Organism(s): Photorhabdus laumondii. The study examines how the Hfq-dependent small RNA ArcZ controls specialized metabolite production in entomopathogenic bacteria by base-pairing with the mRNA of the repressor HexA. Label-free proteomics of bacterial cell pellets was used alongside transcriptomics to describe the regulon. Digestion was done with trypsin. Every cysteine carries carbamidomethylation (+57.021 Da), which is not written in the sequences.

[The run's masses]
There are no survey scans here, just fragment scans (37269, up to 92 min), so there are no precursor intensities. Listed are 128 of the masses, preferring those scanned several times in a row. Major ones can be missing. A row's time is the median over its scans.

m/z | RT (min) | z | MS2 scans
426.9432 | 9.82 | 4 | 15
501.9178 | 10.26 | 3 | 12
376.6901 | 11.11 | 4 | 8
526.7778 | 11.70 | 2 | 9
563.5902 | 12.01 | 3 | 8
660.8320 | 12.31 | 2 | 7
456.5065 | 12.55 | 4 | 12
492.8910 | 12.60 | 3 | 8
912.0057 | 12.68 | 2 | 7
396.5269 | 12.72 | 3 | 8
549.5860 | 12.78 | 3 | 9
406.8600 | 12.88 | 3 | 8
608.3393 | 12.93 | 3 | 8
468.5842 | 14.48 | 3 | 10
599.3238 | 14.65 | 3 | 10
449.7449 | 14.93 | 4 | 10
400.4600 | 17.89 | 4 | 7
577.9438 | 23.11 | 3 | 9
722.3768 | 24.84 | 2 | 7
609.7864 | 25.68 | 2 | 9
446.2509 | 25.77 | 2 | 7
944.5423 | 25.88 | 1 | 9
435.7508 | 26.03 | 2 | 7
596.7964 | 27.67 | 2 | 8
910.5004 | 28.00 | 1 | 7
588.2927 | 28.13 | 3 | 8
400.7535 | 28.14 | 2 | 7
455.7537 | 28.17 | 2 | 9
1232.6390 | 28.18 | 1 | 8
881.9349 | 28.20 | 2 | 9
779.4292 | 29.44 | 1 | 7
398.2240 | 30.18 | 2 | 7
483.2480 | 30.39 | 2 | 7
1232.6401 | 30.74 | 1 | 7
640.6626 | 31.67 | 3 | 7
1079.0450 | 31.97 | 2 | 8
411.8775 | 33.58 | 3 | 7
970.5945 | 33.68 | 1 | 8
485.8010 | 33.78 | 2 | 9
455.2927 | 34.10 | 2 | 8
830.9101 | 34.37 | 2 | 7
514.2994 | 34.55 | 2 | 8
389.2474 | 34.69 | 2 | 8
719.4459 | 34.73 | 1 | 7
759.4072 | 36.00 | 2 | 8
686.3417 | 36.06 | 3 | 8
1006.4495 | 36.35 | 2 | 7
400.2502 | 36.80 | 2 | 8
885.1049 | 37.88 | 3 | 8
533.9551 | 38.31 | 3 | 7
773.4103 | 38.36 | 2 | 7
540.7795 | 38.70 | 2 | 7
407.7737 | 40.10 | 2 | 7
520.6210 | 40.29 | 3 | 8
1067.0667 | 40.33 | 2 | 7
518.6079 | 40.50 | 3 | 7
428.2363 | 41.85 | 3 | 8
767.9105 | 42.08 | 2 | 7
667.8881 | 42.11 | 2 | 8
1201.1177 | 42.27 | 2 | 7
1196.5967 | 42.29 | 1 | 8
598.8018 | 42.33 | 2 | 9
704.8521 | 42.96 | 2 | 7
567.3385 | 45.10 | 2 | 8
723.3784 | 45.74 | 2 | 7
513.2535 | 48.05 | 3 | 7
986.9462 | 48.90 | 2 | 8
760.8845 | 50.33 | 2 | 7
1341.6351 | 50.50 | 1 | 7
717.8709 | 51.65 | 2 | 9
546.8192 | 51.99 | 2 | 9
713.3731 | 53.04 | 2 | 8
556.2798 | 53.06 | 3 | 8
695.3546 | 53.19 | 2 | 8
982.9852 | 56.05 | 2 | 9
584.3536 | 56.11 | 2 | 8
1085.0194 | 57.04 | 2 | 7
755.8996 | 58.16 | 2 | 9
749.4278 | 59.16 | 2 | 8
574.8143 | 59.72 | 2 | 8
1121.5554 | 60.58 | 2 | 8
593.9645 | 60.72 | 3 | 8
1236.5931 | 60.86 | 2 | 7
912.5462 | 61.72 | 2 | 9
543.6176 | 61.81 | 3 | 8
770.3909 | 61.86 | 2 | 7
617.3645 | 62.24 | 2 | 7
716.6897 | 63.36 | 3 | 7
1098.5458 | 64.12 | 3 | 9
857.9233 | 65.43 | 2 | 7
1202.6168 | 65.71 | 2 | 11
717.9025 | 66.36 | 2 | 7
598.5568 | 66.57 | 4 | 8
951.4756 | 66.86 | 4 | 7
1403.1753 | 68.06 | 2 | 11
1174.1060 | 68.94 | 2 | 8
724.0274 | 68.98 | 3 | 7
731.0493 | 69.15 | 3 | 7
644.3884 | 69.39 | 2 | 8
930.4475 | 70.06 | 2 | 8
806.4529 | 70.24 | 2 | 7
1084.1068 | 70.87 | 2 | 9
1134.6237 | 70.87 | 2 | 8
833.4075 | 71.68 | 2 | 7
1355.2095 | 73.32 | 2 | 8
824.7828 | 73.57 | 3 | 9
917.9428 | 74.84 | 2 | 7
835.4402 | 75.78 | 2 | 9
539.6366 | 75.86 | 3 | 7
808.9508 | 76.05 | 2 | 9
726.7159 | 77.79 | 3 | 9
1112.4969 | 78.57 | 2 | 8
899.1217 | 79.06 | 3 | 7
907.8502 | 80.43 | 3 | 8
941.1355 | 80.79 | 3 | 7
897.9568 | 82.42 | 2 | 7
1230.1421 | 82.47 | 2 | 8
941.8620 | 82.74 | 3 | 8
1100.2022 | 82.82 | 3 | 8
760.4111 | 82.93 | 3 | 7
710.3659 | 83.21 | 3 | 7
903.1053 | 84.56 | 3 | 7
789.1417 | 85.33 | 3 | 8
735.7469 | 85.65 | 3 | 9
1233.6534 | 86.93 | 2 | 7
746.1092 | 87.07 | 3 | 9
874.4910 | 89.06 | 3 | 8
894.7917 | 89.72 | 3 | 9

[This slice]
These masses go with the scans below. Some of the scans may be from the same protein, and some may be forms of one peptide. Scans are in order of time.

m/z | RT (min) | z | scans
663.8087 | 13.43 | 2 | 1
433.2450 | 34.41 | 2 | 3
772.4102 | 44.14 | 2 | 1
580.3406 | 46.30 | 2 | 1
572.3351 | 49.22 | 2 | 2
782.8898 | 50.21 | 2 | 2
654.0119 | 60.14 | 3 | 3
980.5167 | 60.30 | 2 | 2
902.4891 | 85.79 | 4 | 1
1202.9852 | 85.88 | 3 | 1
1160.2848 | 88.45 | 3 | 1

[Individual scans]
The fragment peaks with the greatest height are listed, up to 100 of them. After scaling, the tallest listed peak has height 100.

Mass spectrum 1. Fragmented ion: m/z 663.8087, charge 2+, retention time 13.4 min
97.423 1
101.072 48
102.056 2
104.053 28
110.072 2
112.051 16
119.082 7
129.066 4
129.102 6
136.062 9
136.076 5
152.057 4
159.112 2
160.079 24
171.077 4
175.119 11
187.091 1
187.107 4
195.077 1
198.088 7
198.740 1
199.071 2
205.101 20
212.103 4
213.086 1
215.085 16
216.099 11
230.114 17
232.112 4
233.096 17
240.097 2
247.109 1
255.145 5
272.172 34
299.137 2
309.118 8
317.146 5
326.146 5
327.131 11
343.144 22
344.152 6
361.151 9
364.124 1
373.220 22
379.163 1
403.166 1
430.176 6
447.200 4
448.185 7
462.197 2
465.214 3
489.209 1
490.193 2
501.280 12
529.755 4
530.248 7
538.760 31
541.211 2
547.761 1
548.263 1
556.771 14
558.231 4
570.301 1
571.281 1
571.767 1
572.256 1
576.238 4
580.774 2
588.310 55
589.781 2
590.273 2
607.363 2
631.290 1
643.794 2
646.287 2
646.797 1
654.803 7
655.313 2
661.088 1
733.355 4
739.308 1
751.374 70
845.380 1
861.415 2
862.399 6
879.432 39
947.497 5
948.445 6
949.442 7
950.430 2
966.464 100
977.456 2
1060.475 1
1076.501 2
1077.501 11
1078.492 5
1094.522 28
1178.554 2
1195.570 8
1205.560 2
Ranked matches:
  MTQSQYSQTPR [0.99]
Ions assigned:
m/z 101.072: imm. Q
m/z 104.053: imm. M
m/z 136.076: imm. Y
m/z 175.119: y(1)
m/z 198.088: internal-QS-H2O
m/z 205.101: a(2)
m/z 212.103: internal-TQ-H2O
m/z 215.085: b(2)-H2O
m/z 216.099: internal-QS
m/z 230.114: internal-TQ
m/z 233.096: b(2)
m/z 255.145: y(2)-NH3
m/z 272.172: y(2)
m/z 299.137: internal-TQS-H2O
m/z 317.146: internal-TQS
m/z 326.146: internal-QSQ-H2O
m/z 343.144: b(3)-H2O
m/z 344.152: internal-QSQ
m/z 361.151: b(3)
m/z 373.220: y(3)
m/z 379.163: internal-SQY
m/z 430.176: b(4)-H2O
m/z 448.185: b(4)
m/z 501.280: y(4)
m/z 538.760: y(9)-H2O++
m/z 547.761: y(9)++
m/z 548.263: y(9)++ M+1
m/z 558.231: b(5)-H2O
m/z 570.301: y(5)-H2O
m/z 571.281: y(5)-NH3
m/z 588.310: y(5)
m/z 589.781: y(10)-NH3++
m/z 590.273: y(10)-NH3++ M+1
m/z 654.803: parent-H2O++
m/z 655.313: parent-H2O++ M+1
m/z 739.308: b(6)
m/z 751.374: y(6)
m/z 861.415: y(7)-H2O
m/z 862.399: y(7)-NH3
m/z 879.432: y(7)
m/z 948.445: y(8)-H2O
m/z 949.442: y(8)-NH3
m/z 950.430: y(8)-NH3 M+1
m/z 966.464: y(8)
m/z 1077.501: y(9)-NH3
m/z 1078.492: y(9)-NH3 M+1
m/z 1094.522: y(9)
m/z 1178.554: y(10)-NH3
m/z 1195.570: y(10)

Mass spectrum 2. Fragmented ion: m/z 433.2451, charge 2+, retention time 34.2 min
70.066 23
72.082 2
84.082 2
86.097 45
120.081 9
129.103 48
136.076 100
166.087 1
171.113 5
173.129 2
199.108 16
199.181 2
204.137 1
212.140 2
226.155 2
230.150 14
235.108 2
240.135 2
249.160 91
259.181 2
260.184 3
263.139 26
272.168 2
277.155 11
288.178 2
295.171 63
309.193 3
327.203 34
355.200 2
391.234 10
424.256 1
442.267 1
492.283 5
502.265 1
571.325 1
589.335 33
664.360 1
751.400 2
Ranked matches:
  YLPTKPF [0.99]
Ions assigned:
m/z 70.066: imm. P
m/z 84.082: imm. K-NH3
m/z 86.097: imm. L/I
m/z 120.081: imm. F
m/z 136.076: imm. Y
m/z 166.087: y(1)
m/z 171.113: internal-PT-CO
m/z 199.108: internal-PT
m/z 212.140: internal-TK-H2O
m/z 226.155: internal-KP
m/z 230.150: internal-TK
m/z 249.160: a(2)
m/z 263.139: y(2)
m/z 277.155: b(2)
m/z 295.171: y(5)++
m/z 309.193: internal-PTK-H2O
m/z 327.203: internal-PTK
m/z 391.234: y(3)
m/z 424.256: internal-PTKP
m/z 492.283: y(4)
m/z 571.325: y(5)-H2O
m/z 589.335: y(5)

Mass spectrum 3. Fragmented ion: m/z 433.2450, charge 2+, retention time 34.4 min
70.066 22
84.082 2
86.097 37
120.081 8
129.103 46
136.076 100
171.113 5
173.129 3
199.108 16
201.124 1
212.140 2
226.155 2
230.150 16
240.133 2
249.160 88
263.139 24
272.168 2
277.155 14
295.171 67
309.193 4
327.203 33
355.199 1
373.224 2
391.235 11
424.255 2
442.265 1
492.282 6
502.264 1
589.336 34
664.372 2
Same precursor as scan 2 and at about the same time. Recurring here: scan 2's b(2), y(2), y(3), y(4), y(5) and y(5)++.
Ranked matches:
  YLPTKPF [0.99]
Ions assigned:
m/z 70.066: imm. P
m/z 84.082: imm. K-NH3
m/z 86.097: imm. L/I
m/z 120.081: imm. F
m/z 136.076: imm. Y
m/z 171.113: internal-PT-CO
m/z 199.108: internal-PT
m/z 212.140: internal-TK-H2O
m/z 226.155: internal-KP
m/z 230.150: internal-TK
m/z 249.160: a(2)
m/z 263.139: y(2)
m/z 277.155: b(2)
m/z 295.171: y(5)++
m/z 309.193: internal-PTK-H2O
m/z 327.203: internal-PTK
m/z 373.224: y(3)-H2O
m/z 391.235: y(3)
m/z 424.255: internal-PTKP
m/z 492.282: y(4)
m/z 589.336: y(5)

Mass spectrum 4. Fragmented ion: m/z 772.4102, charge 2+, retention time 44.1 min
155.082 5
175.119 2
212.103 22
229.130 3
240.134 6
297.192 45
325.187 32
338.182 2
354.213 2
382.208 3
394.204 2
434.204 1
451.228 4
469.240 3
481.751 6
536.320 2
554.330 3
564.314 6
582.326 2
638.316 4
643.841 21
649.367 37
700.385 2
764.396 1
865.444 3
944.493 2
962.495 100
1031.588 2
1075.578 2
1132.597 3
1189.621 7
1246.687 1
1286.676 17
Ranked matches:
  GSIPGGIPTDPTIYR [0.99]
Ions assigned:
m/z 155.082: internal-PG
m/z 175.119: y(1)
m/z 212.103: internal-PGG
m/z 240.134: b(3)-H2O
m/z 325.187: internal-IPGG
m/z 338.182: y(2)
m/z 451.228: b(6)-H2O
m/z 469.240: b(6)
m/z 481.751: y(8)++
m/z 554.330: a(7)
m/z 564.314: b(7)-H2O
m/z 582.326: b(7)
m/z 643.841: y(12)++
m/z 649.367: y(5)
m/z 700.385: y(13)++
m/z 764.396: y(6)
m/z 865.444: y(7)
m/z 944.493: y(8)-H2O
m/z 962.495: y(8)
m/z 1075.578: y(9)
m/z 1132.597: y(10)
m/z 1189.621: y(11)
m/z 1286.676: y(12)

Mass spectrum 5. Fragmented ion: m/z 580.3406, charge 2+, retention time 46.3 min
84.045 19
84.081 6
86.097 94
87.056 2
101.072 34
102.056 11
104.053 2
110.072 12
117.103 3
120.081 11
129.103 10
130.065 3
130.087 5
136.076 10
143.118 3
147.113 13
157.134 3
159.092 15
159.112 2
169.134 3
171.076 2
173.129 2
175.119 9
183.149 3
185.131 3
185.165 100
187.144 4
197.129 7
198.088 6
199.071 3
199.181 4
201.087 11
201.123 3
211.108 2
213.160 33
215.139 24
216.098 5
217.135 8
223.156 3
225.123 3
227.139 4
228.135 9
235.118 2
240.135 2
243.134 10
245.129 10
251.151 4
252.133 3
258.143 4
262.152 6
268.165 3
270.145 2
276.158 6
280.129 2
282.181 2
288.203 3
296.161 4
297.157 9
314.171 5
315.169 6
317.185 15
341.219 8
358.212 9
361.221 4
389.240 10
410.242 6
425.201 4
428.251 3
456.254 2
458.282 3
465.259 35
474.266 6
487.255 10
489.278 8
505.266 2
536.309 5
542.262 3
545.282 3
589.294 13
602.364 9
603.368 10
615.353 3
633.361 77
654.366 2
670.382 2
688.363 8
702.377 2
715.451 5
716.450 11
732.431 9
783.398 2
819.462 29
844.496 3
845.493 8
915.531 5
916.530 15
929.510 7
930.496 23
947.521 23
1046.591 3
Ranked matches:
  LVQSVPFLEK [0.99]
Ions assigned:
m/z 84.045: imm. E-H2O
m/z 84.081: imm. K-NH3
m/z 86.097: imm. L/I
m/z 101.072: imm. Q
m/z 102.056: imm. E
m/z 120.081: imm. F
m/z 129.103: y(1)-H2O
m/z 130.087: y(1)-NH3
m/z 147.113: y(1)
m/z 169.134: internal-VP-CO
m/z 185.165: a(2)
m/z 197.129: internal-VP
m/z 198.088: internal-QS-H2O
m/z 213.160: b(2)
m/z 215.139: internal-LE-CO
m/z 216.098: internal-QS
m/z 217.135: internal-PF-CO
m/z 225.123: internal-LE-H2O
m/z 228.135: internal-VQ
m/z 243.134: internal-LE
m/z 245.129: internal-PF
m/z 258.143: y(2)-H2O
m/z 276.158: y(2)
m/z 297.157: internal-VQS-H2O
m/z 315.169: internal-VQS
m/z 317.185: y(5)++
m/z 341.219: b(3)
m/z 358.212: internal-PFL
m/z 389.240: y(3)
m/z 428.251: b(4)
m/z 465.259: y(8)-H2O++
m/z 474.266: y(8)++
m/z 487.255: internal-PFLE
m/z 536.309: y(4)
m/z 615.353: y(5)-H2O
m/z 633.361: y(5)
m/z 732.431: y(6)
m/z 819.462: y(7)
m/z 929.510: y(8)-H2O
m/z 930.496: y(8)-NH3
m/z 947.521: y(8)
m/z 1046.591: y(9)

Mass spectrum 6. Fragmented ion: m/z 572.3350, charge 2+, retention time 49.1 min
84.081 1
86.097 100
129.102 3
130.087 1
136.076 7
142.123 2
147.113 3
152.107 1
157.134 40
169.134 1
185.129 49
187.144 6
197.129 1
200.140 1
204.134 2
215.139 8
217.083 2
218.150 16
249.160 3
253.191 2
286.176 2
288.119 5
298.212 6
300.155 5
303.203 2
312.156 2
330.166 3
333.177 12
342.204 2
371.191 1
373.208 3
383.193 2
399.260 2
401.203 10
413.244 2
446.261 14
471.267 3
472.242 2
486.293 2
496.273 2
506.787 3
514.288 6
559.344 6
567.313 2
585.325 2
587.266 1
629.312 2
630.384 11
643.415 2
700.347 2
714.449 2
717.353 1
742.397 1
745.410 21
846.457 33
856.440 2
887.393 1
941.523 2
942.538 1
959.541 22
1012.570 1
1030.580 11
Ranked matches:
  LALTDAIIDAK [0.99]
Ions assigned:
m/z 84.081: imm. K-NH3
m/z 86.097: imm. L/I
m/z 129.102: y(1)-H2O
m/z 130.087: y(1)-NH3
m/z 147.113: y(1)
m/z 157.134: a(2)
m/z 185.129: b(2)
m/z 187.144: internal-LT-CO
m/z 197.129: internal-LT-H2O
m/z 200.140: y(2)-H2O
m/z 215.139: internal-LT
m/z 217.083: internal-TD
m/z 218.150: y(2)
m/z 286.176: internal-ALT
m/z 288.119: internal-TDA
m/z 298.212: b(3)
m/z 300.155: internal-DAI
m/z 312.156: internal-LTD-H2O
m/z 330.166: internal-LTD
m/z 333.177: y(3)
m/z 342.204: internal-IID
m/z 373.208: y(7)++
m/z 399.260: b(4)
m/z 401.203: internal-ALTD
m/z 413.244: internal-DAII
m/z 446.261: y(4)
m/z 471.267: y(9)-H2O++
m/z 486.293: a(5)
m/z 496.273: b(5)-H2O
m/z 506.787: y(10)-H2O++
m/z 514.288: b(5)
m/z 559.344: y(5)
m/z 567.313: b(6)-H2O
m/z 585.325: b(6)
m/z 630.384: y(6)
m/z 745.410: y(7)
m/z 846.457: y(8)
m/z 941.523: y(9)-H2O
m/z 942.538: y(9)-H2O M+1
m/z 959.541: y(9)
m/z 1012.570: y(10)-H2O
m/z 1030.580: y(10)

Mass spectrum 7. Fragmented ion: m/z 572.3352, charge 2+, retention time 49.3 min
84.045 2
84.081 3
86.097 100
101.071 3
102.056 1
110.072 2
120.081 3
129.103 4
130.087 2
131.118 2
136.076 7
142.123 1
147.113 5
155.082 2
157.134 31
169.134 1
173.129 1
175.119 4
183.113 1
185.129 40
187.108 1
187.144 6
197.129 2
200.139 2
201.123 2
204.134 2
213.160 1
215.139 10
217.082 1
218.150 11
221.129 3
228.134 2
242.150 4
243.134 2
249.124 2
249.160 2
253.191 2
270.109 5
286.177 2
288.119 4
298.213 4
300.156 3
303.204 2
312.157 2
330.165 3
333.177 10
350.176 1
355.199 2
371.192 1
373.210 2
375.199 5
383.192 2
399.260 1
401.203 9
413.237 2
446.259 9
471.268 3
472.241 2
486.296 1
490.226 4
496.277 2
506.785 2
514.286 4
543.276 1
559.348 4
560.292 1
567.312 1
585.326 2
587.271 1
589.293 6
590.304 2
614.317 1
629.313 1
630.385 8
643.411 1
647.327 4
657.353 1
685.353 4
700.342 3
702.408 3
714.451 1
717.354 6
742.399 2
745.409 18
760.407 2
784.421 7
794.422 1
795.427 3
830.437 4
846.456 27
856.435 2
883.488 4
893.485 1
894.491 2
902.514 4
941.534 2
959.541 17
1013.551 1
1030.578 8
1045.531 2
The same precursor as scan 6 and at about the same time. The peaks in common include that scan's y(4), y(5), y(6), y(7), y(7)++, y(8), y(9) and y(10).
Ranked matches:
  LALTDAIIDAK [0.99]
Ions assigned:
m/z 84.081: imm. K-NH3
m/z 86.097: imm. L/I
m/z 129.103: y(1)-H2O
m/z 130.087: y(1)-NH3
m/z 147.113: y(1)
m/z 157.134: a(2)
m/z 185.129: b(2)
m/z 187.144: internal-LT-CO
m/z 197.129: internal-LT-H2O
m/z 200.139: y(2)-H2O
m/z 201.123: y(2)-NH3
m/z 215.139: internal-LT
m/z 217.082: internal-TD
m/z 218.150: y(2)
m/z 270.109: internal-TDA-H2O
m/z 286.177: internal-ALT
m/z 288.119: internal-TDA
m/z 298.213: b(3)
m/z 300.156: internal-DAI
m/z 312.157: internal-LTD-H2O
m/z 330.165: internal-LTD
m/z 333.177: y(3)
m/z 373.210: y(7)++
m/z 399.260: b(4)
m/z 401.203: internal-ALTD
m/z 413.237: internal-DAII
m/z 446.259: y(4)
m/z 471.268: y(9)-H2O++
m/z 486.296: a(5)
m/z 496.277: b(5)-H2O
m/z 506.785: y(10)-H2O++
m/z 514.286: b(5)
m/z 559.348: y(5)
m/z 567.312: b(6)-H2O
m/z 585.326: b(6)
m/z 630.385: y(6)
m/z 745.409: y(7)
m/z 846.456: y(8)
m/z 941.534: y(9)-H2O
m/z 959.541: y(9)
m/z 1013.551: y(10)-NH3
m/z 1030.578: y(10)
Another precursor seems to contribute: KGDEIAAVVLQVDAER (3+, m/z 571.65): y(1) 175.119, y(3) 375.199, y(4) 490.226, b(5) 543.276, y(5) 589.293, b(6) 614.317, b(7) 685.353, y(6) 717.354, b(8) 784.421, y(7) 830.437, b(9) 883.488

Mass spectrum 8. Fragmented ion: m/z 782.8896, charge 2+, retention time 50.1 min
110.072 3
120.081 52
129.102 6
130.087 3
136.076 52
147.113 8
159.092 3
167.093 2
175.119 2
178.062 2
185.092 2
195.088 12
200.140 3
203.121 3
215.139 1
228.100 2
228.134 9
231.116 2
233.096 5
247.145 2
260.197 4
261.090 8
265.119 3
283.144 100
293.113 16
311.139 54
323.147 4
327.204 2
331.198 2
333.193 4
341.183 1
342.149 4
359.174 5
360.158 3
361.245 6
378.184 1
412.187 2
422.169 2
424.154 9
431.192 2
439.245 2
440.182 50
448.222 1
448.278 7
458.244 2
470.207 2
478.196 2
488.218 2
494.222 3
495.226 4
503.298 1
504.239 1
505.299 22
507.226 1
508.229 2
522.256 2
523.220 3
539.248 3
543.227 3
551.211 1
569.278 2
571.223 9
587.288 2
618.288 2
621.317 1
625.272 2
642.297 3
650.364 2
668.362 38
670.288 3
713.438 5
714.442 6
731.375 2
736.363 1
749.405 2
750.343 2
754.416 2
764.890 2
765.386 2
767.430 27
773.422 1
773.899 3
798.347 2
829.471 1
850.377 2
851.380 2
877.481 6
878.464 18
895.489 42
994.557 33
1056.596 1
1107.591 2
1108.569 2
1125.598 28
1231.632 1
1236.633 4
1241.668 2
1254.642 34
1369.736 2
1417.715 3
Ranked matches:
  FYEMVQVYGSTLK [0.99]
Ions assigned:
m/z 120.081: imm. F
m/z 129.102: y(1)-H2O
m/z 130.087: y(1)-NH3
m/z 136.076: imm. Y
m/z 147.113: y(1)
m/z 200.140: internal-VQ-CO
m/z 203.121: internal-MV-CO
m/z 215.139: internal-TL
m/z 228.134: internal-VQ
m/z 231.116: internal-MV
m/z 233.096: internal-EM-CO
m/z 260.197: y(2)
m/z 261.090: internal-EM
m/z 265.119: internal-YE-CO
m/z 283.144: a(2)
m/z 293.113: internal-YE
m/z 311.139: b(2)
m/z 327.204: internal-VQV
m/z 342.149: internal-EMV-H2O
m/z 359.174: internal-MVQ
m/z 360.158: internal-EMV
m/z 361.245: y(3)
m/z 412.187: a(3)
m/z 422.169: b(3)-H2O
m/z 424.154: internal-YEM
m/z 439.245: y(8)-H2O++
m/z 440.182: b(3)
m/z 448.222: internal-QVYG
m/z 448.278: y(4)
m/z 458.244: internal-MVQV
m/z 488.218: internal-EMVQ
m/z 505.299: y(5)
m/z 523.220: internal-YEMV
m/z 543.227: a(4)
m/z 571.223: b(4)
m/z 642.297: a(5)
m/z 668.362: y(6)
m/z 670.288: b(5)
m/z 767.430: y(7)
m/z 798.347: b(6)
m/z 877.481: y(8)-H2O
m/z 878.464: y(8)-NH3
m/z 895.489: y(8)
m/z 994.557: y(9)
m/z 1107.591: y(10)-H2O
m/z 1108.569: y(10)-NH3
m/z 1125.598: y(10)
m/z 1236.633: y(11)-H2O
m/z 1254.642: y(11)
m/z 1417.715: y(12)
Another precursor seems to contribute: GHQNANLDPLGLWK (2+, m/z 781.91): b(2) 195.088, b(3) 323.147, y(2) 333.193, y(4) 503.298, b(5) 508.229, y(6) 713.438, b(8) 850.377

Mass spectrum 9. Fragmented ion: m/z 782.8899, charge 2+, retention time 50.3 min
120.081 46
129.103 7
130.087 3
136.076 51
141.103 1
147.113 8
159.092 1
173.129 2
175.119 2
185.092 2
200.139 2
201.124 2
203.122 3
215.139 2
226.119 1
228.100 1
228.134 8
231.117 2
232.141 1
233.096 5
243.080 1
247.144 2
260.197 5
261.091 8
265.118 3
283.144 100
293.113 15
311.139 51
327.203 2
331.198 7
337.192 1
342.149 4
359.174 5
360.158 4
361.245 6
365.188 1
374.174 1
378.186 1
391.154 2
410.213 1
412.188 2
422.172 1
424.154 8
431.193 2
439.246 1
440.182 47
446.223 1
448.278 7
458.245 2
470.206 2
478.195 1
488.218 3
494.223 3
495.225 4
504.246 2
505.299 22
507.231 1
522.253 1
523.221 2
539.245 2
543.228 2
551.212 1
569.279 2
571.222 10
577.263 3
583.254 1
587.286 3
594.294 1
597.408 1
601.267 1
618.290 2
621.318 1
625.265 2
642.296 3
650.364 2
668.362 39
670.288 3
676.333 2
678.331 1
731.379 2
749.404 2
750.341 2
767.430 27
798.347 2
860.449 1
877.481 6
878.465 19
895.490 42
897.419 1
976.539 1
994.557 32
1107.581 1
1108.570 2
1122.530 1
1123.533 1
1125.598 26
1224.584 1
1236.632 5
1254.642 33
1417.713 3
Same precursor as scan 8 and at about the same time. Shared peaks include that scan's y(5), y(6), y(7), y(8), y(9), y(10), y(11) and y(12).
Ranked matches:
  FYEMVQVYGSTLK [0.99]
Ions assigned:
m/z 120.081: imm. F
m/z 129.103: y(1)-H2O
m/z 130.087: y(1)-NH3
m/z 136.076: imm. Y
m/z 147.113: y(1)
m/z 200.139: internal-VQ-CO
m/z 203.122: internal-MV-CO
m/z 215.139: internal-TL
m/z 228.134: internal-VQ
m/z 231.117: internal-MV
m/z 233.096: internal-EM-CO
m/z 243.080: internal-EM-H2O
m/z 260.197: y(2)
m/z 261.091: internal-EM
m/z 265.118: internal-YE-CO
m/z 283.144: a(2)
m/z 293.113: internal-YE
m/z 311.139: b(2)
m/z 327.203: internal-VQV
m/z 342.149: internal-EMV-H2O
m/z 359.174: internal-MVQ
m/z 360.158: internal-EMV
m/z 361.245: y(3)
m/z 412.188: a(3)
m/z 422.172: b(3)-H2O
m/z 424.154: internal-YEM
m/z 439.246: y(8)-H2O++
m/z 440.182: b(3)
m/z 448.278: y(4)
m/z 458.245: internal-MVQV
m/z 488.218: internal-EMVQ
m/z 505.299: y(5)
m/z 523.221: internal-YEMV
m/z 543.228: a(4)
m/z 571.222: b(4)
m/z 642.296: a(5)
m/z 668.362: y(6)
m/z 670.288: b(5)
m/z 767.430: y(7)
m/z 798.347: b(6)
m/z 877.481: y(8)-H2O
m/z 878.465: y(8)-NH3
m/z 895.490: y(8)
m/z 897.419: b(7)
m/z 976.539: y(9)-H2O
m/z 994.557: y(9)
m/z 1107.581: y(10)-H2O
m/z 1108.570: y(10)-NH3
m/z 1125.598: y(10)
m/z 1236.632: y(11)-H2O
m/z 1254.642: y(11)
m/z 1417.713: y(12)

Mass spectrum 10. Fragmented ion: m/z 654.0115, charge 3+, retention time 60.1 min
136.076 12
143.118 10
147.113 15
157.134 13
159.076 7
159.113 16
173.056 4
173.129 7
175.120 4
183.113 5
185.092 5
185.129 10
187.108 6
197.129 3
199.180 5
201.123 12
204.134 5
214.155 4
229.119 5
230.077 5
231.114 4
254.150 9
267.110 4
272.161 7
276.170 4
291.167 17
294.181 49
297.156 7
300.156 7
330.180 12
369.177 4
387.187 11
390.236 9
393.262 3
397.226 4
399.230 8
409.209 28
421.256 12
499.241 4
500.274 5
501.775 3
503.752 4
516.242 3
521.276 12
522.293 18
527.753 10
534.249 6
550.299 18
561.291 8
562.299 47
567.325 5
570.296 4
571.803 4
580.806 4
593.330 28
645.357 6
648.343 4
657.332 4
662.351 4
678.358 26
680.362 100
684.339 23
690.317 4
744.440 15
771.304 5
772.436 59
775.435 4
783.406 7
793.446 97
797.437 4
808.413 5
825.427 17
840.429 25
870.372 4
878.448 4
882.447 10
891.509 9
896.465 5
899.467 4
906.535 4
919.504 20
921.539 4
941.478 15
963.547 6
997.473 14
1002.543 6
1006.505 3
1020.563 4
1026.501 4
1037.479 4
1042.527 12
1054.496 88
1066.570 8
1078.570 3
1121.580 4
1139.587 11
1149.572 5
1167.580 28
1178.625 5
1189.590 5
Ranked matches:
  ALVHEQFGDGIISAIDFK [0.99]
Ions assigned:
m/z 147.113: y(1)
m/z 157.134: a(2)
m/z 159.076: internal-SA
m/z 173.056: internal-GD
m/z 173.129: internal-IS-CO
m/z 183.113: internal-IS-H2O
m/z 185.129: b(2)
m/z 201.123: internal-IS
m/z 229.119: internal-ID
m/z 230.077: internal-GDG
m/z 254.150: internal-ISA-H2O
m/z 267.110: internal-HE
m/z 272.161: internal-ISA
m/z 276.170: y(2)-H2O
m/z 294.181: y(2)
m/z 300.156: internal-AID
m/z 387.187: internal-SAID
m/z 393.262: a(4)
m/z 397.226: y(7)++
m/z 399.230: internal-DGII
m/z 409.209: y(3)
m/z 421.256: b(4)
m/z 499.241: b(9)++
m/z 522.293: y(4)
m/z 527.753: b(10)++
m/z 550.299: b(5)
m/z 593.330: y(5)
m/z 662.351: y(6)-H2O
m/z 678.358: b(6)
m/z 680.362: y(6)
m/z 775.435: y(7)-H2O
m/z 793.446: y(7)
m/z 797.437: a(7)
m/z 825.427: b(7)
m/z 882.447: b(8)
m/z 906.535: y(8)
m/z 963.547: y(9)
m/z 997.473: b(9)
m/z 1026.501: a(10)
m/z 1054.496: b(10)
m/z 1078.570: y(10)
m/z 1139.587: a(11)
m/z 1149.572: b(11)-H2O
m/z 1167.580: b(11)

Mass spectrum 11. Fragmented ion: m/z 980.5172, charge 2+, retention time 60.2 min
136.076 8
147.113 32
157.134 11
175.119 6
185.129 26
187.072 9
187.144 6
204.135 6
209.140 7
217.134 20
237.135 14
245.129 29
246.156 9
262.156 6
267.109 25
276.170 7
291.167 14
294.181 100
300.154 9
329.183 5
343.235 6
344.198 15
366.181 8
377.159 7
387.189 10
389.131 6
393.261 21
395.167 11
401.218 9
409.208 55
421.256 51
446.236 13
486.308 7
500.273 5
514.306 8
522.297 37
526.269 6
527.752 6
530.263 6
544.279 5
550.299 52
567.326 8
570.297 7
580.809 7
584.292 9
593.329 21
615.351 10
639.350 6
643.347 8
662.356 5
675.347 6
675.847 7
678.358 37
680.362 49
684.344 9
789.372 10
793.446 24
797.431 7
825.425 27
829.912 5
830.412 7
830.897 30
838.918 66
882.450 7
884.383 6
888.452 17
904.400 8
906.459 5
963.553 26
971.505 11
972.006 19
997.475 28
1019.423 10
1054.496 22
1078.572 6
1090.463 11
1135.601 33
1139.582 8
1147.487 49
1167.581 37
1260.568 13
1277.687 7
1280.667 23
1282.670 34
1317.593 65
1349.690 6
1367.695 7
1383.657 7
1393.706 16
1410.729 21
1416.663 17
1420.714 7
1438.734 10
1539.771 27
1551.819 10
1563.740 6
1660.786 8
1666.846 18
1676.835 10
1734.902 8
The same neutral mass as scan 10, at another charge and at about the same time. Shared peaks include that scan's y(2), y(3), y(4), y(5), y(6), y(7), y(9) and y(10).
Ranked matches:
  ALVHEQFGDGIISAIDFK [0.99]
Ions assigned:
m/z 147.113: y(1)
m/z 157.134: a(2)
m/z 185.129: b(2)
m/z 209.140: internal-VH-CO
m/z 237.135: internal-VH
m/z 267.109: internal-HE
m/z 276.170: y(2)-H2O
m/z 294.181: y(2)
m/z 300.154: internal-AID
m/z 366.181: internal-VHE
m/z 377.159: internal-HEQ-H2O
m/z 387.189: internal-SAID
m/z 393.261: a(4)
m/z 395.167: internal-HEQ
m/z 409.208: y(3)
m/z 421.256: b(4)
m/z 522.297: y(4)
m/z 527.752: b(10)++
m/z 550.299: b(5)
m/z 584.292: b(11)++
m/z 593.329: y(5)
m/z 662.356: y(6)-H2O
m/z 675.347: b(13)-H2O++
m/z 675.847: b(13)-H2O++ M+1
m/z 678.358: b(6)
m/z 680.362: y(6)
m/z 793.446: y(7)
m/z 797.431: a(7)
m/z 825.425: b(7)
m/z 829.912: y(15)-H2O++
m/z 830.412: y(15)-NH3++
m/z 838.918: y(15)++
m/z 882.450: b(8)
m/z 888.452: y(16)++
m/z 963.553: y(9)
m/z 971.505: parent-H2O++
m/z 972.006: parent-NH3++
m/z 997.475: b(9)
m/z 1054.496: b(10)
m/z 1078.572: y(10)
m/z 1135.601: y(11)
m/z 1139.582: a(11)
m/z 1167.581: b(11)
m/z 1280.667: b(12)
m/z 1282.670: y(12)
m/z 1349.690: b(13)-H2O
m/z 1367.695: b(13)
m/z 1393.706: y(13)-NH3
m/z 1410.729: y(13)
m/z 1420.714: b(14)-H2O
m/z 1438.734: b(14)
m/z 1539.771: y(14)
m/z 1551.819: b(15)
m/z 1666.846: b(16)
m/z 1676.835: y(15)

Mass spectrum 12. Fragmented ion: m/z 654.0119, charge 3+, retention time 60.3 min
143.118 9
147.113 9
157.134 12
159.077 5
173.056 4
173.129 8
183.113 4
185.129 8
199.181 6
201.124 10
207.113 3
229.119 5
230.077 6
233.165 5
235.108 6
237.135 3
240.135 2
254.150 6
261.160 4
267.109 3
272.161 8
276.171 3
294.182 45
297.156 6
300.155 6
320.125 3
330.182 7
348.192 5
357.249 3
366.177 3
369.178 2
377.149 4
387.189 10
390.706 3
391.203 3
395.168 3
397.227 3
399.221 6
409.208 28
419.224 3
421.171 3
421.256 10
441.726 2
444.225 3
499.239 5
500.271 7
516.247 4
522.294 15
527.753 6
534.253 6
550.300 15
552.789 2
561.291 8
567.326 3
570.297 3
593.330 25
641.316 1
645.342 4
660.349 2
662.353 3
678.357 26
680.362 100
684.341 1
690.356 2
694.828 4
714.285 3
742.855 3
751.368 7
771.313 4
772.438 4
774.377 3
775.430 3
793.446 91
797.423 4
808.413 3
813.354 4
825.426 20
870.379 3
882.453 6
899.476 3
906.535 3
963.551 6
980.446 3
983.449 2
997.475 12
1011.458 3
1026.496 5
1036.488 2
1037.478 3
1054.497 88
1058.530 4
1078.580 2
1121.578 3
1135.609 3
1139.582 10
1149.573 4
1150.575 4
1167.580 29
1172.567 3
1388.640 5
Same precursor as scan 10 and at about the same time. The peaks in common include scan 10's y(4), y(5), y(6), y(7), y(7)++, y(8), y(9) and y(10).
Ranked matches:
  ALVHEQFGDGIISAIDFK [0.99]
Ions assigned:
m/z 147.113: y(1)
m/z 157.134: a(2)
m/z 159.077: internal-SA
m/z 173.056: internal-GD
m/z 173.129: internal-IS-CO
m/z 183.113: internal-IS-H2O
m/z 185.129: b(2)
m/z 201.124: internal-IS
m/z 229.119: internal-ID
m/z 230.077: internal-GDG
m/z 237.135: internal-VH
m/z 254.150: internal-ISA-H2O
m/z 267.109: internal-HE
m/z 272.161: internal-ISA
m/z 276.171: y(2)-H2O
m/z 294.182: y(2)
m/z 300.155: internal-AID
m/z 320.125: internal-FGD
m/z 366.177: internal-VHE
m/z 377.149: internal-FGDG
m/z 387.189: internal-SAID
m/z 391.203: y(3)-H2O
m/z 395.168: internal-HEQ
m/z 397.227: y(7)++
m/z 399.221: internal-DGII
m/z 409.208: y(3)
m/z 421.256: b(4)
m/z 441.726: b(8)++
m/z 499.239: b(9)++
m/z 522.294: y(4)
m/z 527.753: b(10)++
m/z 550.300: b(5)
m/z 593.330: y(5)
m/z 660.349: b(6)-H2O
m/z 662.353: y(6)-H2O
m/z 678.357: b(6)
m/z 680.362: y(6)
m/z 775.430: y(7)-H2O
m/z 793.446: y(7)
m/z 797.423: a(7)
m/z 825.426: b(7)
m/z 882.453: b(8)
m/z 906.535: y(8)
m/z 963.551: y(9)
m/z 980.446: b(9)-NH3
m/z 997.475: b(9)
m/z 1026.496: a(10)
m/z 1036.488: b(10)-H2O
m/z 1037.478: b(10)-NH3
m/z 1054.497: b(10)
m/z 1078.580: y(10)
m/z 1135.609: y(11)
m/z 1139.582: a(11)
m/z 1149.573: b(11)-H2O
m/z 1150.575: b(11)-H2O M+1
m/z 1167.580: b(11)

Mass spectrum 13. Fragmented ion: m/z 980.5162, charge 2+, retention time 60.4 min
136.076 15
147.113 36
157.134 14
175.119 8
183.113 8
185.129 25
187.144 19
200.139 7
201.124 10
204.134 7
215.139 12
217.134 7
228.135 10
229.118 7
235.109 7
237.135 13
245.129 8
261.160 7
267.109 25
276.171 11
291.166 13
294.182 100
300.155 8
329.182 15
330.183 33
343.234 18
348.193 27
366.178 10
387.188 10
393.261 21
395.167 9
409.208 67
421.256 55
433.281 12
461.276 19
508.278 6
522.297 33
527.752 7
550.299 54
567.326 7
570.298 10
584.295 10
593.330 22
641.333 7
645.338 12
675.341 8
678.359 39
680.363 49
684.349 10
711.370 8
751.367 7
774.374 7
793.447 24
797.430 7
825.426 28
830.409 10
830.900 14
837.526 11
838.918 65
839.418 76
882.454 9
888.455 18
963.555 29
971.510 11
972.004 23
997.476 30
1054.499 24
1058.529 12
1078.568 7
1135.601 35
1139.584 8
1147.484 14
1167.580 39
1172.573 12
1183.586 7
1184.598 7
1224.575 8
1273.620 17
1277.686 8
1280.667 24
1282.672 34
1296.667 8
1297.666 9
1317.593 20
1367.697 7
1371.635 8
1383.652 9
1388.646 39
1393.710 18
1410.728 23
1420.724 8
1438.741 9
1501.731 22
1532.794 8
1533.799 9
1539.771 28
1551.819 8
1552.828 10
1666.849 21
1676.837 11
The same precursor as scan 11 and at about the same time. Shared peaks include scan 11's y(9), y(11), y(12), y(13), y(14), y(15), y(15)++ and y(16)++.
Ranked matches:
  ALVHEQFGDGIISAIDFK [0.99]
Ions assigned:
m/z 147.113: y(1)
m/z 157.134: a(2)
m/z 183.113: internal-IS-H2O
m/z 185.129: b(2)
m/z 201.124: internal-IS
m/z 229.118: internal-ID
m/z 237.135: internal-VH
m/z 267.109: internal-HE
m/z 276.171: y(2)-H2O
m/z 294.182: y(2)
m/z 300.155: internal-AID
m/z 366.178: internal-VHE
m/z 387.188: internal-SAID
m/z 393.261: a(4)
m/z 395.167: internal-HEQ
m/z 409.208: y(3)
m/z 421.256: b(4)
m/z 522.297: y(4)
m/z 527.752: b(10)++
m/z 550.299: b(5)
m/z 584.295: b(11)++
m/z 593.330: y(5)
m/z 675.341: b(13)-H2O++
m/z 678.359: b(6)
m/z 680.363: y(6)
m/z 684.349: b(13)++
m/z 793.447: y(7)
m/z 797.430: a(7)
m/z 825.426: b(7)
m/z 830.409: y(15)-NH3++
m/z 830.900: y(15)-NH3++ M+1
m/z 838.918: y(15)++
m/z 839.418: y(15)++ M+1
m/z 882.454: b(8)
m/z 888.455: y(16)++
m/z 963.555: y(9)
m/z 971.510: parent-H2O++
m/z 972.004: parent-NH3++
m/z 997.476: b(9)
m/z 1054.499: b(10)
m/z 1135.601: y(11)
m/z 1139.584: a(11)
m/z 1167.580: b(11)
m/z 1280.667: b(12)
m/z 1282.672: y(12)
m/z 1367.697: b(13)
m/z 1393.710: y(13)-NH3
m/z 1410.728: y(13)
m/z 1420.724: b(14)-H2O
m/z 1438.741: b(14)
m/z 1533.799: b(15)-H2O
m/z 1539.771: y(14)
m/z 1551.819: b(15)
m/z 1552.828: b(15) M+1
m/z 1666.849: b(16)
m/z 1676.837: y(15)

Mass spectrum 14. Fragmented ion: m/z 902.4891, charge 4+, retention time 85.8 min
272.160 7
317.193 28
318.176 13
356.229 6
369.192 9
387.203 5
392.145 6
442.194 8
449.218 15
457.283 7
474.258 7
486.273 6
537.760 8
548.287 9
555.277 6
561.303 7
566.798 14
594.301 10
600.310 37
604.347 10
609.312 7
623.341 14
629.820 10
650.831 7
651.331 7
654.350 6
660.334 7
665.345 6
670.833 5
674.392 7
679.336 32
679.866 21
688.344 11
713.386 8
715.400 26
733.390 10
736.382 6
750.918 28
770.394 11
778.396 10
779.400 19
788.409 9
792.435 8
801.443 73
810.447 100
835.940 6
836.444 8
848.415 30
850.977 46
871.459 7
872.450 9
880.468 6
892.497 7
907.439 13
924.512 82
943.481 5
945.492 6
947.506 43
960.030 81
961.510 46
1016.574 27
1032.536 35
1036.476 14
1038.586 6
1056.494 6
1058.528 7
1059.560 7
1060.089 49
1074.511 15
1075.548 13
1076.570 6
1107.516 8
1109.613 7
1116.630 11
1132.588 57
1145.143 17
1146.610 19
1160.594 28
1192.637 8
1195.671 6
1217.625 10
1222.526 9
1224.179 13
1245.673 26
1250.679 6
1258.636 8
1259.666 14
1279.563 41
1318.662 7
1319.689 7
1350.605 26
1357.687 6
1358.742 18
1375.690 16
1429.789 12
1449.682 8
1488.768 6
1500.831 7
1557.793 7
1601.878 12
Ranked matches:
  KNLTFEDIAQGTGLSLAFVTAALLGQHPLPADAAR [0.99]
Ions assigned:
m/z 272.160: internal-TGL
m/z 317.193: y(3)
m/z 356.229: b(3)
m/z 392.145: internal-FED
m/z 457.283: b(4)
m/z 474.258: y(9)++
m/z 566.798: y(11)++
m/z 600.310: y(6)
m/z 604.347: b(5)
m/z 609.312: b(11)++
m/z 623.341: y(12)++
m/z 650.831: b(12)-H2O++
m/z 651.331: b(12)-H2O++ M+1
m/z 679.336: b(13)-H2O++
m/z 688.344: b(13)++
m/z 715.400: y(14)++
m/z 733.390: b(6)
m/z 736.382: b(14)-NH3++
m/z 750.918: y(15)++
m/z 779.400: b(15)-H2O++
m/z 788.409: b(15)++
m/z 792.435: y(8)-H2O
m/z 801.443: y(16)++
m/z 810.447: y(8)
m/z 835.940: b(16)-H2O++
m/z 836.444: b(16)-H2O++ M+1
m/z 848.415: b(7)
m/z 850.977: y(17)++
m/z 871.459: b(17)-H2O++
m/z 880.468: b(17)++
m/z 924.512: y(18)++
m/z 943.481: b(8)-H2O
m/z 945.492: b(18)-NH3++
m/z 947.506: y(9)
m/z 960.030: y(19)++
m/z 961.510: b(8)
m/z 1016.574: y(20)++
m/z 1032.536: b(9)
m/z 1058.528: y(10)-NH3
m/z 1060.089: y(21)++
m/z 1116.630: y(22)++
m/z 1132.588: y(11)
m/z 1145.143: y(23)++
m/z 1160.594: b(10)
m/z 1195.671: y(24)++
m/z 1217.625: b(11)
m/z 1224.179: y(25)++
m/z 1245.673: y(12)
m/z 1318.662: b(12)
m/z 1357.687: b(13)-H2O
m/z 1358.742: y(13)
m/z 1375.690: b(13)
m/z 1429.789: y(14)
m/z 1488.768: b(14)
m/z 1500.831: y(15)
m/z 1557.793: b(15)-H2O
m/z 1601.878: y(16)
Another precursor seems to contribute: VTWVSSVDEALAVAGDAEEVMVMGGGK (3+, m/z 903.11): y(4) 318.176, b(3) 387.203, y(5) 449.218, b(4) 486.273, y(6) 548.287, b(6) 660.334, y(8) 778.396, y(9) 907.439, y(10) 1036.476, b(10) 1074.511, y(11) 1107.516, b(12) 1258.636, y(13) 1279.563, y(14) 1350.605, y(15) 1449.682

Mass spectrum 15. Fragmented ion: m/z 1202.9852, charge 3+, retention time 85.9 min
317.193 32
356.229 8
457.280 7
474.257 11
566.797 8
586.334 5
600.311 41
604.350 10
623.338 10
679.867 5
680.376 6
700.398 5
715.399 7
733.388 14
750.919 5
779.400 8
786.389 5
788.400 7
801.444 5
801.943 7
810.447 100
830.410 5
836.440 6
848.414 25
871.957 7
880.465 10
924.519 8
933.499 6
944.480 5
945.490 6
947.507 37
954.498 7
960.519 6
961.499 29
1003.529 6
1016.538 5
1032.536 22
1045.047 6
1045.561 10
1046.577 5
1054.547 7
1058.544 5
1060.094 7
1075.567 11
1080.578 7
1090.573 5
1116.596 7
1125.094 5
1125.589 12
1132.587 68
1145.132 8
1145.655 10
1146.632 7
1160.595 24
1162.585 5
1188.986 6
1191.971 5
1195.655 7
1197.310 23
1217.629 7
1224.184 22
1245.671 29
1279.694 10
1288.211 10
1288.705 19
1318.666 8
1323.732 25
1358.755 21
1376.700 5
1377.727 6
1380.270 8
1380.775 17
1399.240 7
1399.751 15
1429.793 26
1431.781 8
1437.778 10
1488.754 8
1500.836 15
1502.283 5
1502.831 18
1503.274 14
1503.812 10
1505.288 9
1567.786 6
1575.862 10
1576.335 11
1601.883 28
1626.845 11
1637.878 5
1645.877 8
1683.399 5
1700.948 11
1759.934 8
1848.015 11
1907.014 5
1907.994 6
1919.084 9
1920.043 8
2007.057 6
The same neutral mass as scan 14, at another charge and at about the same time. Recurring here: that scan's y(15)++, y(16), y(16)++, y(18)++, y(21)++, y(23)++, y(24)++ and y(25)++.
Ranked matches:
  KNLTFEDIAQGTGLSLAFVTAALLGQHPLPADAAR [0.99]
Ions assigned:
m/z 317.193: y(3)
m/z 356.229: b(3)
m/z 457.280: b(4)
m/z 474.257: y(9)++
m/z 566.797: y(11)++
m/z 586.334: b(5)-H2O
m/z 600.311: y(6)
m/z 604.350: b(5)
m/z 623.338: y(12)++
m/z 715.399: y(14)++
m/z 733.388: b(6)
m/z 750.919: y(15)++
m/z 779.400: b(15)-H2O++
m/z 788.400: b(15)++
m/z 801.444: y(16)++
m/z 801.943: y(16)++ M+1
m/z 810.447: y(8)
m/z 830.410: b(7)-H2O
m/z 836.440: b(16)-NH3++
m/z 848.414: b(7)
m/z 871.957: b(17)-NH3++
m/z 880.465: b(17)++
m/z 924.519: y(18)++
m/z 933.499: a(8)
m/z 944.480: b(8)-NH3
m/z 945.490: b(18)-NH3++
m/z 947.507: y(9)
m/z 961.499: b(8)
m/z 1003.529: b(19)++
m/z 1032.536: b(9)
m/z 1045.047: b(20)-H2O++
m/z 1045.561: b(20)-H2O++ M+1
m/z 1058.544: y(10)-NH3
m/z 1060.094: y(21)++
m/z 1075.567: y(10)
m/z 1080.578: b(21)-H2O++
m/z 1125.094: b(22)++
m/z 1125.589: b(22)++ M+1
m/z 1132.587: y(11)
m/z 1145.132: y(23)++
m/z 1160.595: b(10)
m/z 1195.655: y(24)++
m/z 1197.310: parent-NH3+++
m/z 1217.629: b(11)
m/z 1224.184: y(25)++
m/z 1245.671: y(12)
m/z 1279.694: y(26)-NH3++
m/z 1288.211: y(26)++
m/z 1288.705: y(26)++ M+1
m/z 1318.666: b(12)
m/z 1323.732: y(27)++
m/z 1358.755: y(13)
m/z 1380.270: y(28)++
m/z 1380.775: y(28)++ M+1
m/z 1399.240: b(27)++
m/z 1399.751: b(27)++ M+1
m/z 1429.793: y(14)
m/z 1437.778: y(29)++
m/z 1488.754: b(14)
m/z 1500.836: y(15)
m/z 1502.283: y(30)++
m/z 1601.883: y(16)
m/z 1645.877: b(32)++
m/z 1700.948: y(17)
m/z 1759.934: b(17)
m/z 1848.015: y(18)
m/z 1907.014: b(18)
m/z 1907.994: b(18) M+1

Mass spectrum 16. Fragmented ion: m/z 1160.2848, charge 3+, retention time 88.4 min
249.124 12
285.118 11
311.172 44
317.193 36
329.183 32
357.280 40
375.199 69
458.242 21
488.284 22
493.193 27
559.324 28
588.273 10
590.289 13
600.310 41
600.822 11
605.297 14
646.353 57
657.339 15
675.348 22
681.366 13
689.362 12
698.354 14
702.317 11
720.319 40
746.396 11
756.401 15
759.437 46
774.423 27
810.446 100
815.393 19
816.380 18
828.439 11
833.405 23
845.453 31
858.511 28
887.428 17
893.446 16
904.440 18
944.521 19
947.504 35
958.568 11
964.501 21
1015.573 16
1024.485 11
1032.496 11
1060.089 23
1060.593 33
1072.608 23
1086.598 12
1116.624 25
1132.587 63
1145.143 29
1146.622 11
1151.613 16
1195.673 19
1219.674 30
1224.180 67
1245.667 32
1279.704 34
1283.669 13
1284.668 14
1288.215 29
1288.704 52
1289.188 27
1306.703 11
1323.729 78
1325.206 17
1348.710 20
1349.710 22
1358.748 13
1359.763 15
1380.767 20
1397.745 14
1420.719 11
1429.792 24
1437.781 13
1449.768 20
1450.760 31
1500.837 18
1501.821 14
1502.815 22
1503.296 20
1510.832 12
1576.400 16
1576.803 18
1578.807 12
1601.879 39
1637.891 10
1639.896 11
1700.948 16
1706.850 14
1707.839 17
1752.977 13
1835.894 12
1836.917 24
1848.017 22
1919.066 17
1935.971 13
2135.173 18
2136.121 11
Compared with scan 14, the neutral mass is about 128.09 Da lighter. The peaks in common include scan 14's y(14), y(15), y(16), y(21)++, y(22)++, y(23)++, y(24)++ and y(25)++. Moved by the same mass: that scan's b(4) to 329.183 (b(3) here), b(6) to 605.297 (b(5) here), b(7) to 720.319 (b(6) here), b(8) to 833.405 (b(7) here), b(9) to 904.440 (b(8) here).
Ranked matches:
  NLTFEDIAQGTGLSLAFVTAALLGQHPLPADAAR [0.99]
Ions assigned:
m/z 249.124: internal-TF
m/z 311.172: b(3)-H2O
m/z 317.193: y(3)
m/z 329.183: b(3)
m/z 458.242: b(4)-H2O
m/z 493.193: internal-TFED
m/z 588.273: b(5)-NH3
m/z 600.310: y(6)
m/z 605.297: b(5)
m/z 702.317: b(6)-H2O
m/z 720.319: b(6)
m/z 810.446: y(8)
m/z 815.393: b(7)-H2O
m/z 816.380: b(7)-NH3
m/z 833.405: b(7)
m/z 887.428: b(8)-NH3
m/z 904.440: b(8)
m/z 947.504: y(9)
m/z 1032.496: b(9)
m/z 1060.089: y(21)++
m/z 1060.593: y(21)++ M+1
m/z 1116.624: y(22)++
m/z 1132.587: y(11)
m/z 1145.143: y(23)++
m/z 1195.673: y(24)++
m/z 1224.180: y(25)++
m/z 1245.667: y(12)
m/z 1279.704: y(26)-NH3++
m/z 1288.215: y(26)++
m/z 1288.704: y(26)++ M+1
m/z 1289.188: y(26)++ M+2
m/z 1323.729: y(27)++
m/z 1358.748: y(13)
m/z 1359.763: y(13) M+1
m/z 1429.792: y(14)
m/z 1437.781: y(29)++
m/z 1500.837: y(15)
m/z 1501.821: y(15) M+1
m/z 1502.815: y(15) M+2
m/z 1601.879: y(16)
m/z 1700.948: y(17)
m/z 1848.017: y(18)
m/z 1919.066: y(19)
Another precursor seems to contribute: FGVSAAAAVAVAAGGAAEAVEEQTEFDVVLSAIGGNK (3+, m/z 1159.59): y(4) 375.199, y(5) 488.284, y(6) 559.324, y(7) 646.353, b(8) 675.348, y(8) 759.437, b(9) 774.423, b(10) 845.453, y(9) 858.511, b(11) 944.521, y(11) 1072.608, b(13) 1086.598, y(12) 1219.674, y(13) 1348.710, y(14) 1449.768, y(16) 1706.850, y(17) 1835.894

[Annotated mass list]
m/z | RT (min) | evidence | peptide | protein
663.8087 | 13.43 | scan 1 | MTQSQYSQTPR | cynS
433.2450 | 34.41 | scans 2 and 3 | YLPTKPF | cynS
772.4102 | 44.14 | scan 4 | GSIPGGIPTDPTIYR | cynS
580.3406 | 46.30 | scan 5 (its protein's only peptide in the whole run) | LVQSVPFLEK | gltS (rests on one peptide)
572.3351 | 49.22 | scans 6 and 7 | LALTDAIIDAK | cynS
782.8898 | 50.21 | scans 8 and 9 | FYEMVQVYGSTLK | cynS
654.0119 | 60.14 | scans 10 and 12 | ALVHEQFGDGIISAIDFK | cynS
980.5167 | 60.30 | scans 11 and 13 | ALVHEQFGDGIISAIDFK | cynS
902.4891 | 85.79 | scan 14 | KNLTFEDIAQGTGLSLAFVTAALLGQHPLPADAAR | cynS
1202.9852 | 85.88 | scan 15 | KNLTFEDIAQGTGLSLAFVTAALLGQHPLPADAAR | cynS
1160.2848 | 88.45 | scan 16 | NLTFEDIAQGTGLSLAFVTAALLGQHPLPADAAR | cynS

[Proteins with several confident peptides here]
- Scans 1, 2, 3, 4, 6, 7, 8, 9, 10, 11, 12, 13, 14, 15 and 16: 8 peptides of Cyanate hydratase (cynS, Q7NA33). These scans cover residues 1-22, 25-59, 82-127 and 150-156 of its 156 residues.